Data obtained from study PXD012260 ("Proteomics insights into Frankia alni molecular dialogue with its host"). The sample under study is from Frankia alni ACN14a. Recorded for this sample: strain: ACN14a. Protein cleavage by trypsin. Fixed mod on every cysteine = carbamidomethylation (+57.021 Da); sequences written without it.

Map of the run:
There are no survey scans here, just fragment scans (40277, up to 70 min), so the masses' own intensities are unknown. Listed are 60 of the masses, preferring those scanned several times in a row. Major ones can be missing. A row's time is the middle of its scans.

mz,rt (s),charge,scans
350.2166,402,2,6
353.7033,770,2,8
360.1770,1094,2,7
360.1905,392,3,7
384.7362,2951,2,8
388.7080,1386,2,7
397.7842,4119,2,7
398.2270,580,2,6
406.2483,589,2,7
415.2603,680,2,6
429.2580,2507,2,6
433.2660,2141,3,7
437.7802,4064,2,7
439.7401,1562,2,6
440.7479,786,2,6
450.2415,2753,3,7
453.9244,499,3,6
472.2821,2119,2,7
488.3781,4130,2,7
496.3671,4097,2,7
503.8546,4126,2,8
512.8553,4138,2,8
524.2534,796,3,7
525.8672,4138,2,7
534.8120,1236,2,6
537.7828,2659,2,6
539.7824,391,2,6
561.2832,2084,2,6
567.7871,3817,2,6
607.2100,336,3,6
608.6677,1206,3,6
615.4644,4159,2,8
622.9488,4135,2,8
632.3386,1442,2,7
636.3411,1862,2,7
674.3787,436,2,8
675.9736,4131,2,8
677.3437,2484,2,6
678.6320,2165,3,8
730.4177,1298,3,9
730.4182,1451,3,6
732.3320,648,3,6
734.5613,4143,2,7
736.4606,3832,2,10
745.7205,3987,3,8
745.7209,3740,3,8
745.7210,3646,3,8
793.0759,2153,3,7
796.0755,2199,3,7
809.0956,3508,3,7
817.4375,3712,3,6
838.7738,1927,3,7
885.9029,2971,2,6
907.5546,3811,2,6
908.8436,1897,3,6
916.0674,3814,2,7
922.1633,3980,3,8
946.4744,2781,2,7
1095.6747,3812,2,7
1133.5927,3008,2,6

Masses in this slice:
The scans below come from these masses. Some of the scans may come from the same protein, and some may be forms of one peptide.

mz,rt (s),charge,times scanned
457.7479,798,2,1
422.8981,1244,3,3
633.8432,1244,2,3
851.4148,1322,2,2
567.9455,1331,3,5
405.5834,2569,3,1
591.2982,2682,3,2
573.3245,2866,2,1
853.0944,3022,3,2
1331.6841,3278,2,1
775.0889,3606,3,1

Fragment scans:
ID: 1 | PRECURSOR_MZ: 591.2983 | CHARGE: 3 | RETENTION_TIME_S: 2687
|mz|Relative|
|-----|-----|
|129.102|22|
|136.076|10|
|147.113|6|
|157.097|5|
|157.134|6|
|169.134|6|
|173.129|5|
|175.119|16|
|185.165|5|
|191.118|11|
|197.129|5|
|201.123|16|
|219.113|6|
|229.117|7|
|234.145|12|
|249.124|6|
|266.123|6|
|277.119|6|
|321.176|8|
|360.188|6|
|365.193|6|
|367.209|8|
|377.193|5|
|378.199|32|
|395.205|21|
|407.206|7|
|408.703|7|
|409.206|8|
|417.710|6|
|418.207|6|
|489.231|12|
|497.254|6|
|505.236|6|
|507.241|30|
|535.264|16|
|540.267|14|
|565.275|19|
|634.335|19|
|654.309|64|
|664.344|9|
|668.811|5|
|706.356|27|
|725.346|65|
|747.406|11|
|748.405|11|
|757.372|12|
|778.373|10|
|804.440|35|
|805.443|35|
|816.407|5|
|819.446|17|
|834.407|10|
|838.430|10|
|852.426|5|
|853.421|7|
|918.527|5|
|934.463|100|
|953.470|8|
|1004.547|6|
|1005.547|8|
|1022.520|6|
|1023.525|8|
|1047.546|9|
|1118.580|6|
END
What each peak is:
a2	129.102
y1	147.113
b2	157.097
internal-PV-28	169.134
internal-VT-28	173.129
internal-AF-28	191.118
internal-PV	197.129
internal-VT	201.123
internal-AF	219.113
internal-DL	229.117
y2	234.145
internal-FE-28	249.124
internal-FE	277.119
y3	321.176
y4-18	360.188
a4	367.209
b4-18	377.193
y4	378.199
b4	395.205
y5-18	489.231
y5	507.241
internal-PVDLD	540.267
y6	654.309
b7	706.356
y7	725.346
y8	838.430
b9	934.463
b10	1047.546
b11	1118.580
Proposed sequence: GVTHPVDLDIAFEGSSK
ID confidence: 99%
From: Lipid/polyisoprenoid-binding YceI-like domain-containing protein (FRAAL1996, Q0RP88)

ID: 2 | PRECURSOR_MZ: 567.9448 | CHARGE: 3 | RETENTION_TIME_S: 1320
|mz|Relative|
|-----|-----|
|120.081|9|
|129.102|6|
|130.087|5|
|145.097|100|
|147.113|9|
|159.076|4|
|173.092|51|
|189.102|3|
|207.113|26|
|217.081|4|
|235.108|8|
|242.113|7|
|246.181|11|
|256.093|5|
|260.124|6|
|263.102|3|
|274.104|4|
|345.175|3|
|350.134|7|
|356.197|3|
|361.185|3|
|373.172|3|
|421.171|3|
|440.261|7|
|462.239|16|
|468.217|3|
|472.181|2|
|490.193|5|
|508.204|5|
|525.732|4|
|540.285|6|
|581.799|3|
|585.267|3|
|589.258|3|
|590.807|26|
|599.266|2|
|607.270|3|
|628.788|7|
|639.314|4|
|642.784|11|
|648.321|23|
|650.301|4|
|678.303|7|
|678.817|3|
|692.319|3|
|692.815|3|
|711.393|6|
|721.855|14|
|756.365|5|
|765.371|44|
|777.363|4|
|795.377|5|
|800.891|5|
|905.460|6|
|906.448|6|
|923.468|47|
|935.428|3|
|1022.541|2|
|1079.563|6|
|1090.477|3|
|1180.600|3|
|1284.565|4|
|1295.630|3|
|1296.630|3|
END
What each peak is:
F immonium	120.081
y1-18	129.102
y1-17	130.087
a2	145.097
y1	147.113
internal-AS	159.076
b2	173.092
internal-SF-28	207.113
internal-DT	217.081
internal-SF	235.108
b3-18	242.113
y2	246.181
internal-DTG-18	256.093
b3	260.124
internal-FD	263.102
internal-DTG	274.104
internal-SFD	350.134
y6^2+	356.197
internal-DTGV	373.172
internal-ASFD	421.171
y4	440.261
y8^2+	462.239
y10^2+	540.285
y11-18^2+	581.799
y11^2+	590.807
y12-18^2+	639.314
y12^2+	648.321
y6	711.393
y13^2+	721.855
y14-18^2+	756.365
y14^2+	765.371
y15^2+	800.891
y8-18	905.460
y8-17	906.448
y8	923.468
y9	1022.541
y10	1079.563
y11	1180.600
y12	1295.630
y12 isotope	1296.630
Proposed sequence: TASFDTGVPDRDGHVK
ID confidence: 99%
From: Lipid/polyisoprenoid-binding YceI-like domain-containing protein (FRAAL1996, Q0RP88)

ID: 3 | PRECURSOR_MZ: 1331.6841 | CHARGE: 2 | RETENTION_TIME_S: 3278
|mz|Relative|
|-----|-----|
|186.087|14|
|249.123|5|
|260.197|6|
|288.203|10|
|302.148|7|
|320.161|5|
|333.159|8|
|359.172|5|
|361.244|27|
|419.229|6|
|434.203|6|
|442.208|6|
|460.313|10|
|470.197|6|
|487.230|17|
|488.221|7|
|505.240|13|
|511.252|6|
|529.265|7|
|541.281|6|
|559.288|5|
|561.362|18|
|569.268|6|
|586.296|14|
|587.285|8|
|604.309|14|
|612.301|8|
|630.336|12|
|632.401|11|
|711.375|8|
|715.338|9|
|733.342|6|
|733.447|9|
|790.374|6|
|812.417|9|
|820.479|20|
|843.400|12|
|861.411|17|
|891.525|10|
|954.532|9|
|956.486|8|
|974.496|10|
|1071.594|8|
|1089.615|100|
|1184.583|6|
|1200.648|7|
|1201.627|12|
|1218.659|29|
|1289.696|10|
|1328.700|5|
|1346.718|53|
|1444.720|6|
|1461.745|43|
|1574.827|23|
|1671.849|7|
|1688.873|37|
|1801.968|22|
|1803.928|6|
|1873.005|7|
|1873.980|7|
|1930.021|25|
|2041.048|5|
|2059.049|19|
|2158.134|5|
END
What each peak is:
b2	186.087
internal-FT	249.123
y2	260.197
internal-FTA-18	302.148
internal-FTA	320.161
b3	333.159
y3	361.244
internal-FTAV	419.229
b4	434.203
y4	460.313
b5-18	487.230
b5	505.240
internal-PTASTA	529.265
y5	561.362
b6-18	586.296
b6-17	587.285
b6	604.309
y6	632.401
b7-18	715.338
y7	733.447
b8	790.374
y8	820.479
b9-18	843.400
b9	861.411
b10-18	956.486
b10	974.496
y11	1089.615
y12-18	1200.648
b12	1201.627
y12	1218.659
y13	1289.696
y14-18	1328.700
y14	1346.718
b15	1444.720
y15	1461.745
y16	1574.827
y17-17	1671.849
y17	1688.873
y18	1801.968
y19	1873.005
y20	1930.021
y21-18	2041.048
y21	2059.049
y22	2158.134
Proposed sequence: GQFTAVEGALNLDGAEPTASTATVTIK
ID confidence: 99%
From: Lipid/polyisoprenoid-binding YceI-like domain-containing protein (FRAAL1996, Q0RP88)

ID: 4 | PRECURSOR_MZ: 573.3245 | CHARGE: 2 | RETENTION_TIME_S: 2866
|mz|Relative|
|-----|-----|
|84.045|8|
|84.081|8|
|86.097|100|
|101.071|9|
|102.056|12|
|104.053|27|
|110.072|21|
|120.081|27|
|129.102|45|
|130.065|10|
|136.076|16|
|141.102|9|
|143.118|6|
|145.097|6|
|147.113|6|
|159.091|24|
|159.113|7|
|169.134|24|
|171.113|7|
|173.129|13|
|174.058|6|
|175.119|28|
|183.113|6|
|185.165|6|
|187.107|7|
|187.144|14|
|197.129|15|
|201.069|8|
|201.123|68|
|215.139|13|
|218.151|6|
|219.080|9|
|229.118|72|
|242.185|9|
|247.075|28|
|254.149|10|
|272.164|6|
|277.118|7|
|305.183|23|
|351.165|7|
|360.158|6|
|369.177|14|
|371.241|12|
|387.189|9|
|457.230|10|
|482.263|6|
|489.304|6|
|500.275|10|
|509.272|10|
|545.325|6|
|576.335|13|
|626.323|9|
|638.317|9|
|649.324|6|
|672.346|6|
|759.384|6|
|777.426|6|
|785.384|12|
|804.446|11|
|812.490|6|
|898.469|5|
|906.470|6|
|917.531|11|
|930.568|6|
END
What each peak is:
E-18 immonium	84.045
K-17 immonium	84.081
L/I immonium	86.097
E immonium	102.056
a2	201.123
b2	229.118
y3	305.183
internal-DISA	387.189
b4	457.230
y5	489.304
y6	576.335
y8	804.446
y9	917.531
Proposed sequence: VELDISAIKAS
ID confidence: 99%
From: Lipid/polyisoprenoid-binding YceI-like domain-containing protein (FRAAL1996, Q0RP88)

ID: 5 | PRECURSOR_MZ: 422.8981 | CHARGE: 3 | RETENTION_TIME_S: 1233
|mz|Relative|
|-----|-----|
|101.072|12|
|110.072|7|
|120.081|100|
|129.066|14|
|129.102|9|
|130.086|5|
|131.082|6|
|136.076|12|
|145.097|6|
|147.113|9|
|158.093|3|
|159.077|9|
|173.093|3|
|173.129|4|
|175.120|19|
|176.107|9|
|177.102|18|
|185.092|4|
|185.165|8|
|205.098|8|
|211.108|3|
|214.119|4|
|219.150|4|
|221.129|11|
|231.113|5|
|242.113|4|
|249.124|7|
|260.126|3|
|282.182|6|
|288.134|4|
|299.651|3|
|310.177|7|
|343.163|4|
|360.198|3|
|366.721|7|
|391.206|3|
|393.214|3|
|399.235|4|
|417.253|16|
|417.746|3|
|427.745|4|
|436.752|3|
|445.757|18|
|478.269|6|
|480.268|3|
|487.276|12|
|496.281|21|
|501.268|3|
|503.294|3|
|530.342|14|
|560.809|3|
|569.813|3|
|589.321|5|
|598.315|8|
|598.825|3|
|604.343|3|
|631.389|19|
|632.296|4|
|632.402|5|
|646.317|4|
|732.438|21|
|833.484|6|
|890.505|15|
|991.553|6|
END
What each peak is:
a2	101.072
F immonium	120.081
b2	129.066
y1-18	129.102
y1-17	130.086
internal-TG-28	131.082
y1	147.113
internal-TG	159.077
internal-GF-28	177.102
internal-GF	205.098
internal-FT-28	221.129
internal-FT-18	231.113
internal-TGT-18	242.113
internal-FT	249.124
internal-TGT	260.126
y6^2+	366.721
y3	417.253
y8-18^2+	436.752
y8^2+	445.757
y9-18^2+	487.276
y9^2+	496.281
y4	530.342
y10-18^2+	560.809
y10^2+	569.813
y11-18^2+	589.321
y5	631.389
y6	732.438
y7	833.484
y8	890.505
y9	991.553
Proposed sequence: AGFTGTTTLNRK
ID confidence: 99%
From: Lipid/polyisoprenoid-binding YceI-like domain-containing protein (FRAAL1996, Q0RP88)

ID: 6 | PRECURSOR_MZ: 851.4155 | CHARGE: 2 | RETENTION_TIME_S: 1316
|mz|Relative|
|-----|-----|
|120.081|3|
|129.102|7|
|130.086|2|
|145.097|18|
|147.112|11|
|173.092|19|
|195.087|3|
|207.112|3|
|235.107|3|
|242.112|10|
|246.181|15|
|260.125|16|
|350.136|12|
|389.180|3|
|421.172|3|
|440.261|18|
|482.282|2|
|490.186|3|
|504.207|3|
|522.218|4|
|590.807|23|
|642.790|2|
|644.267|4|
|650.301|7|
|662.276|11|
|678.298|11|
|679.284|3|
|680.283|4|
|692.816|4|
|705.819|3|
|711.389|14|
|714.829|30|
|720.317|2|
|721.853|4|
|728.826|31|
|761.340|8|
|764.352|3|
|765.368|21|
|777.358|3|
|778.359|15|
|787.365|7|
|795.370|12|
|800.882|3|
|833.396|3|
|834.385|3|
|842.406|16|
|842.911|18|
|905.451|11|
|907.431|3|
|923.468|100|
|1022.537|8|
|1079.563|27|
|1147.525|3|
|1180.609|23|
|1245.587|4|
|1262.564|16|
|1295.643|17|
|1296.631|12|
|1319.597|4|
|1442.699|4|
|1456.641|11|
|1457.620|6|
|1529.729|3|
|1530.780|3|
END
Same neutral mass as scan 2, in a different charge state and at about the same time. The peaks in common include that scan's y9, y10, y11, y11^2+, y12, y13^2+, y14^2+ and y15^2+.
What each peak is:
F immonium	120.081
y1-18	129.102
y1-17	130.086
a2	145.097
y1	147.112
b2	173.092
internal-GH	195.087
internal-SF-28	207.112
internal-SF	235.107
b3-18	242.112
y2	246.181
b3	260.125
internal-SFD	350.136
b4-18	389.180
internal-ASFD	421.172
y4	440.261
b5-18	504.207
b5	522.218
y11^2+	590.807
b7-18	662.276
internal-PDRDGH	678.298
b7	680.283
y6	711.389
b14-17^2+	720.317
y13^2+	721.853
b14^2+	728.826
b8-18	761.340
y14^2+	765.368
b15^2+	778.359
y15^2+	800.882
precursor-18^2+	842.406
precursor-18^2+ isotope	842.911
y8-18	905.451
y8	923.468
y9	1022.537
y10	1079.563
b11	1147.525
y11	1180.609
b12	1262.564
y12	1295.643
b13	1319.597
y13	1442.699
b14	1456.641
y14	1529.729
Proposed sequence: TASFDTGVPDRDGHVK
ID confidence: 99%
From: Lipid/polyisoprenoid-binding YceI-like domain-containing protein (FRAAL1996, Q0RP88)

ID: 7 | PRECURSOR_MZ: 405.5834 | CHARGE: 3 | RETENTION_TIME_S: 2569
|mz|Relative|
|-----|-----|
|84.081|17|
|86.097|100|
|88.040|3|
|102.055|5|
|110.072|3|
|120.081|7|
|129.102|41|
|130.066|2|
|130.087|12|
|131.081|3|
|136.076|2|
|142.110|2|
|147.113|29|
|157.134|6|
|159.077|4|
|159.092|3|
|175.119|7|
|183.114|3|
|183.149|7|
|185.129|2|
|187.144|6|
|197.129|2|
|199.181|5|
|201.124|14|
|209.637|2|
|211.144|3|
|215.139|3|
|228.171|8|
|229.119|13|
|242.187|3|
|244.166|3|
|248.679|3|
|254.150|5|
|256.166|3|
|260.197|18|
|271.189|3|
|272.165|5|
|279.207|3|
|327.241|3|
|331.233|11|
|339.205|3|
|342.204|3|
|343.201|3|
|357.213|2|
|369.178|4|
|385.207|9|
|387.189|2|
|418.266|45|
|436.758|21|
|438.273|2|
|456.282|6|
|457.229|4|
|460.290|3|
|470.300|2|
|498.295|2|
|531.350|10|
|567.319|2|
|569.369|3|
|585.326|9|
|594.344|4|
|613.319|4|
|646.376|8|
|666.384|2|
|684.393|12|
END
What each peak is:
K-17 immonium	84.081
L/I immonium	86.097
D immonium	88.040
E immonium	102.055
y1-18	129.102
y1-17	130.087
internal-SA-28	131.081
y1	147.113
internal-AI-28	157.134
internal-SA	159.077
internal-AI	185.129
y4-17^2+	201.124
y4^2+	209.637
b2-17	211.144
b2	228.171
internal-VE	229.119
y2-18	242.187
y2	260.197
b3	327.241
y3	331.233
internal-KVE-18	339.205
internal-VEL	342.204
internal-KVE	357.213
internal-DISA	387.189
y4	418.266
b4-18	438.273
b4	456.282
internal-VELD	457.229
internal-KVEL	470.300
y5	531.350
b5	569.369
y6	646.376
b6-18	666.384
b6	684.393
Proposed sequence: VKVELDISAIK
ID confidence: 99%
From: Lipid/polyisoprenoid-binding YceI-like domain-containing protein (FRAAL1996, Q0RP88)

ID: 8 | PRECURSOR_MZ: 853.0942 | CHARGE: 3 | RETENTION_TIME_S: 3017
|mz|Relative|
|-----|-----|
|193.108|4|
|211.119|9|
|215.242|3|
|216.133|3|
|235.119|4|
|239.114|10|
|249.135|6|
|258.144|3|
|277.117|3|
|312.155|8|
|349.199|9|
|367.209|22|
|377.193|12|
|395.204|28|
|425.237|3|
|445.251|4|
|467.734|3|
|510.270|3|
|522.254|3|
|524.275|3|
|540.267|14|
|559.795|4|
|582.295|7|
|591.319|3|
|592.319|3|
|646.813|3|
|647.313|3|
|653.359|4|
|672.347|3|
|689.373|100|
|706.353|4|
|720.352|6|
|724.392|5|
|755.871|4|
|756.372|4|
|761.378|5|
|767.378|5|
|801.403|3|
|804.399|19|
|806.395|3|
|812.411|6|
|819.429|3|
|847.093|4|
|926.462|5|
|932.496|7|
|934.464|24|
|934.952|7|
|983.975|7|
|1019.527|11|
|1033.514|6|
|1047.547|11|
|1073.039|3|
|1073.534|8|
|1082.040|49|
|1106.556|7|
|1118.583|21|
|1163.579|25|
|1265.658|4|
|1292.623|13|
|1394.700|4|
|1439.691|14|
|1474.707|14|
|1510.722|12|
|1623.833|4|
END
Compared with scan 1, the neutral mass is about 785.39 Da heavier. The peaks in common include scan 1's b4, b7, b9, b10 and b11. Moved by the same mass: that scan's y1 to 932.496 (y8 here), y2 to 1019.527 (y9 here), y3 to 1106.556 (y10 here), y4 to 1163.579 (y11 here), y5 to 1292.623 (y12 here).
What each peak is:
internal-TH-28	211.119
internal-SK	216.133
internal-HP	235.119
internal-TH	239.114
b3	258.144
internal-FE	277.117
internal-PVD	312.155
a4	367.209
b4-18	377.193
b4	395.204
internal-PVDL	425.237
y4	445.251
b9^2+	467.734
y9^2+	510.270
b10^2+	524.275
internal-PVDLD	540.267
b11^2+	559.795
y11^2+	582.295
b6	591.319
y5	592.319
y12^2+	646.813
y12^2+ isotope	647.313
y6-17	672.347
y6	689.373
b7	706.353
y13^2+	720.352
y14^2+	755.871
y14^2+ isotope	756.372
y21^3+	767.378
y7	804.399
y15^2+	812.411
b8	819.429
precursor-18^3+	847.093
y17^2+	926.462
y8	932.496
b9	934.464
b18^2+	934.952
y18^2+	983.975
y9	1019.527
y19^2+	1033.514
b10	1047.547
y20-18^2+	1073.039
y20-17^2+	1073.534
y20^2+	1082.040
y10	1106.556
b11	1118.583
y11	1163.579
b12	1265.658
y12	1292.623
b13	1394.700
y13	1439.691
y14	1510.722
y15	1623.833
Proposed sequence: GVTHPVDLDIAFEGSSKDPFGNVR
ID confidence: 99%
From: Lipid/polyisoprenoid-binding YceI-like domain-containing protein (FRAAL1996, Q0RP88)

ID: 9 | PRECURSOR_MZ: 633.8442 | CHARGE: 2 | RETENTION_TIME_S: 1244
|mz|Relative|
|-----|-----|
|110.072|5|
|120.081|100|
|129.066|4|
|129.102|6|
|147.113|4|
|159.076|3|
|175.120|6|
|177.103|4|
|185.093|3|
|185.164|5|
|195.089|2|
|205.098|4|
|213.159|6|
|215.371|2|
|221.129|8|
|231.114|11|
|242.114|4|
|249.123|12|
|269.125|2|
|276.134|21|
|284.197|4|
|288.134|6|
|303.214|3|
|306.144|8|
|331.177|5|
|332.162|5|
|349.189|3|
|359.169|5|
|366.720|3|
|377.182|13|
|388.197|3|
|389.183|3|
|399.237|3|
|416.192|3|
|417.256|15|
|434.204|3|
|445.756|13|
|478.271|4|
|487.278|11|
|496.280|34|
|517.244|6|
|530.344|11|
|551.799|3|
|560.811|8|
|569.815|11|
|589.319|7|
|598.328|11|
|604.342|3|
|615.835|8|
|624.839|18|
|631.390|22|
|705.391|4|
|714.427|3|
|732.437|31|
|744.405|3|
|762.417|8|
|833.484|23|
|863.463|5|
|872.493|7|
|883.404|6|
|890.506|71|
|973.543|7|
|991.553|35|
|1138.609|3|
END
Same neutral mass as scan 5, at another charge and at about the same time. The peaks in common include that scan's y6, y6^2+, y7, y8, y8^2+, y9, y9^2+ and y10^2+.
What each peak is:
F immonium	120.081
b2	129.066
y1-18	129.102
y1	147.113
internal-TG	159.076
internal-GF-28	177.103
internal-GF	205.098
internal-FT-28	221.129
internal-FT-18	231.114
internal-FT	249.123
b3	276.134
internal-GFT-18	288.134
y2	303.214
internal-GFT	306.144
a4	349.189
b4-18	359.169
y6^2+	366.720
b4	377.182
b5-18	416.192
y3	417.256
b5	434.204
y8^2+	445.756
y9-18^2+	487.278
y9^2+	496.280
b6-18	517.244
y4	530.344
y10-18^2+	560.811
y10^2+	569.815
y11-18^2+	589.319
y11^2+	598.328
precursor-18^2+	624.839
y5	631.390
y6-18	714.427
y6	732.437
y7	833.484
y8-18	872.493
y8	890.506
y9-18	973.543
y9	991.553
Proposed sequence: AGFTGTTTLNRK
ID confidence: 99%
From: Lipid/polyisoprenoid-binding YceI-like domain-containing protein (FRAAL1996, Q0RP88)

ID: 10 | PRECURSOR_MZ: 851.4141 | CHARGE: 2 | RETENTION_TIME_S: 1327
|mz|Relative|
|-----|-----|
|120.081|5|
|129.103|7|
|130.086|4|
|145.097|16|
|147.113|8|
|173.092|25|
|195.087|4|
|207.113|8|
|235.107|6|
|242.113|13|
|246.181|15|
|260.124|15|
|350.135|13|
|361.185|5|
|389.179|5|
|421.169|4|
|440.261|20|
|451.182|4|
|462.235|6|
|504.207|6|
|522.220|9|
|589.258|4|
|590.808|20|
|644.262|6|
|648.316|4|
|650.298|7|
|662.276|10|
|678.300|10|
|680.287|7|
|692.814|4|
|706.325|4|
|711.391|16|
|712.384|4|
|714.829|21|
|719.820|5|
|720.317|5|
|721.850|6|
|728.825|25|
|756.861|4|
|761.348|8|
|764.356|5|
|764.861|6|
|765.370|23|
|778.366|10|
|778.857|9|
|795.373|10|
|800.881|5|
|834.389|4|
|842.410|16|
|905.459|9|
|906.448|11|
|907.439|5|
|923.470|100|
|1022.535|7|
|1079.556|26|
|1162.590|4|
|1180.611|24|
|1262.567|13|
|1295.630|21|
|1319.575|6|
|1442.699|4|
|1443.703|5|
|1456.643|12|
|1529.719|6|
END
Same neutral mass as scan 2, in a different charge state and at about the same time. The peaks in common include scan 2's y10, y11, y11^2+, y12, y12^2+, y13^2+, y14^2+ and y15^2+.
What each peak is:
F immonium	120.081
y1-18	129.103
y1-17	130.086
a2	145.097
y1	147.113
b2	173.092
internal-GH	195.087
internal-SF-28	207.113
internal-SF	235.107
b3-18	242.113
y2	246.181
b3	260.124
internal-SFD	350.135
b4-18	389.179
internal-ASFD	421.169
y4	440.261
internal-SFDT	451.182
y8^2+	462.235
b5-18	504.207
b5	522.220
y11^2+	590.808
y12^2+	648.316
b7-18	662.276
b7	680.287
y6	711.391
b14-18^2+	719.820
b14-17^2+	720.317
y13^2+	721.850
b14^2+	728.825
y14-17^2+	756.861
b8-18	761.348
y14^2+	765.370
b15^2+	778.366
y15^2+	800.881
precursor-18^2+	842.410
y8-18	905.459
y8-17	906.448
y8	923.470
y9	1022.535
y10	1079.556
y11-18	1162.590
y11	1180.611
b12	1262.567
y12	1295.630
b13	1319.575
y13	1442.699
y13 isotope	1443.703
b14	1456.643
y14	1529.719
Proposed sequence: TASFDTGVPDRDGHVK
ID confidence: 99%
From: Lipid/polyisoprenoid-binding YceI-like domain-containing protein (FRAAL1996, Q0RP88)

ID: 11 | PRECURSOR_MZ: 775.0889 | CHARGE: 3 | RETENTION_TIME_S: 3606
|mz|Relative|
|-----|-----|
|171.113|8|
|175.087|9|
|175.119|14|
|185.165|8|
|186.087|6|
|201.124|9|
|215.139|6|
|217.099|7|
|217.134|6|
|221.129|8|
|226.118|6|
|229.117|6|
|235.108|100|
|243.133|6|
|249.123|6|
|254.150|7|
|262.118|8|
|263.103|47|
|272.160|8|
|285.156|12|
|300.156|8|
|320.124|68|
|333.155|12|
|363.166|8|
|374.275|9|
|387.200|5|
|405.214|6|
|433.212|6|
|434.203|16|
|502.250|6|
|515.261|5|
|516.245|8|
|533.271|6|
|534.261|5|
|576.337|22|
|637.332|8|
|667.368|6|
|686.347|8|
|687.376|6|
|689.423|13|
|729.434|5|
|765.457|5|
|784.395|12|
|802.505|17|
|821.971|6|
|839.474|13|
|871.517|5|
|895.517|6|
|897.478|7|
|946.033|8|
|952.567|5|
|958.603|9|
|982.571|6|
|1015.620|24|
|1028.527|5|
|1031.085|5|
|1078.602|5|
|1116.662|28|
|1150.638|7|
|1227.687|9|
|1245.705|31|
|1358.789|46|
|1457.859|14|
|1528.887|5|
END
What each peak is:
internal-GL	171.113
internal-NA	186.087
internal-IS	201.124
internal-LT	215.139
internal-TF-28	221.129
a2	235.108
internal-LE	243.133
internal-TF	249.123
internal-GLT-18	254.150
internal-FN	262.118
b2	263.103
internal-GLT	272.160
internal-NAV	285.156
b3	320.124
internal-FNA	333.155
internal-TFN	363.166
y3	374.275
a4	405.214
b4	433.212
internal-TFNA	434.203
b5-18	516.245
b5	534.261
y5	576.337
y6	689.423
y14^2+	729.434
y7	802.505
y16^2+	821.971
y17^2+	895.517
y18^2+	946.033
y9	958.603
y10	1015.620
y20^2+	1031.085
y11	1116.662
y12-18	1227.687
y12	1245.705
y13	1358.789
y14	1457.859
y15	1528.887
Proposed sequence: DFGLTFNAVLETGGVLISDKVK
ID confidence: 99%
From: Lipid/polyisoprenoid-binding YceI-like domain-containing protein (FRAAL1996, Q0RP88)

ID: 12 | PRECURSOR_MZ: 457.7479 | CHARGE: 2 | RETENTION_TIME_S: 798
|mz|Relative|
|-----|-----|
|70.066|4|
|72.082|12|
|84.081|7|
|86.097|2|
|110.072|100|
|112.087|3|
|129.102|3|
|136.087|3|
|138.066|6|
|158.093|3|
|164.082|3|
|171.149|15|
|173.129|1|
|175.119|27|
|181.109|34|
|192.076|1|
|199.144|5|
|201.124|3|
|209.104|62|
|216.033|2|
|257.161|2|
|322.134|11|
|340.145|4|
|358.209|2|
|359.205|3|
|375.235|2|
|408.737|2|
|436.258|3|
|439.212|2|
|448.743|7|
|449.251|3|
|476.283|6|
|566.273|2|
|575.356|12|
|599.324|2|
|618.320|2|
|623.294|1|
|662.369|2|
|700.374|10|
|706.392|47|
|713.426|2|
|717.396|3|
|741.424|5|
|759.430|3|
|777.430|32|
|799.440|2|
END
What each peak is:
V immonium	72.082
H immonium	110.072
R-17 immonium	112.087
y1-17	158.093
internal-VT-28	173.129
y1	175.119
a2	181.109
internal-VT	201.124
b2	209.104
y2-17	257.161
b3-18	322.134
b3	340.145
y3-17	358.209
y3	375.235
b4	439.212
precursor-18^2+	448.743
y4	476.283
y5	575.356
b6-18	623.294
y6	706.392
y7	777.430
Proposed sequence: HAMVTTVR
ID confidence: 99%
From: Lipid/polyisoprenoid-binding YceI-like domain-containing protein (FRAAL1996, Q0RP88)

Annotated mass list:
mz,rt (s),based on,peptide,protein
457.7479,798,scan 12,HAMVTTVR,Lipid/polyisoprenoid-binding YceI-like domain-containing protein (Q0RP88)
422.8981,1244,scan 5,AGFTGTTTLNRK,Lipid/polyisoprenoid-binding YceI-like domain-containing protein (Q0RP88)
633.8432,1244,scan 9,AGFTGTTTLNRK,Lipid/polyisoprenoid-binding YceI-like domain-containing protein (Q0RP88)
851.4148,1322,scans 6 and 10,TASFDTGVPDRDGHVK,Lipid/polyisoprenoid-binding YceI-like domain-containing protein (Q0RP88)
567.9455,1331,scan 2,TASFDTGVPDRDGHVK,Lipid/polyisoprenoid-binding YceI-like domain-containing protein (Q0RP88)
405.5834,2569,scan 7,VKVELDISAIK,Lipid/polyisoprenoid-binding YceI-like domain-containing protein (Q0RP88)
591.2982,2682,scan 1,GVTHPVDLDIAFEGSSK,Lipid/polyisoprenoid-binding YceI-like domain-containing protein (Q0RP88)
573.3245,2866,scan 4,VELDISAIKAS,Lipid/polyisoprenoid-binding YceI-like domain-containing protein (Q0RP88)
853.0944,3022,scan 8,GVTHPVDLDIAFEGSSKDPFGNVR,Lipid/polyisoprenoid-binding YceI-like domain-containing protein (Q0RP88)
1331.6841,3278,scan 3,GQFTAVEGALNLDGAEPTASTATVTIK,Lipid/polyisoprenoid-binding YceI-like domain-containing protein (Q0RP88)
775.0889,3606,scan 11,DFGLTFNAVLETGGVLISDKVK,Lipid/polyisoprenoid-binding YceI-like domain-containing protein (Q0RP88)

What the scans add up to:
- Scans 1, 2, 3, 4, 5, 6, 7, 8, 9, 10, 11 and 12: 9 peptides of Lipid/polyisoprenoid-binding YceI-like domain-containing protein (FRAAL1996, Q0RP88). These scans cover residues 29-79 and 118-186 of its 186 residues.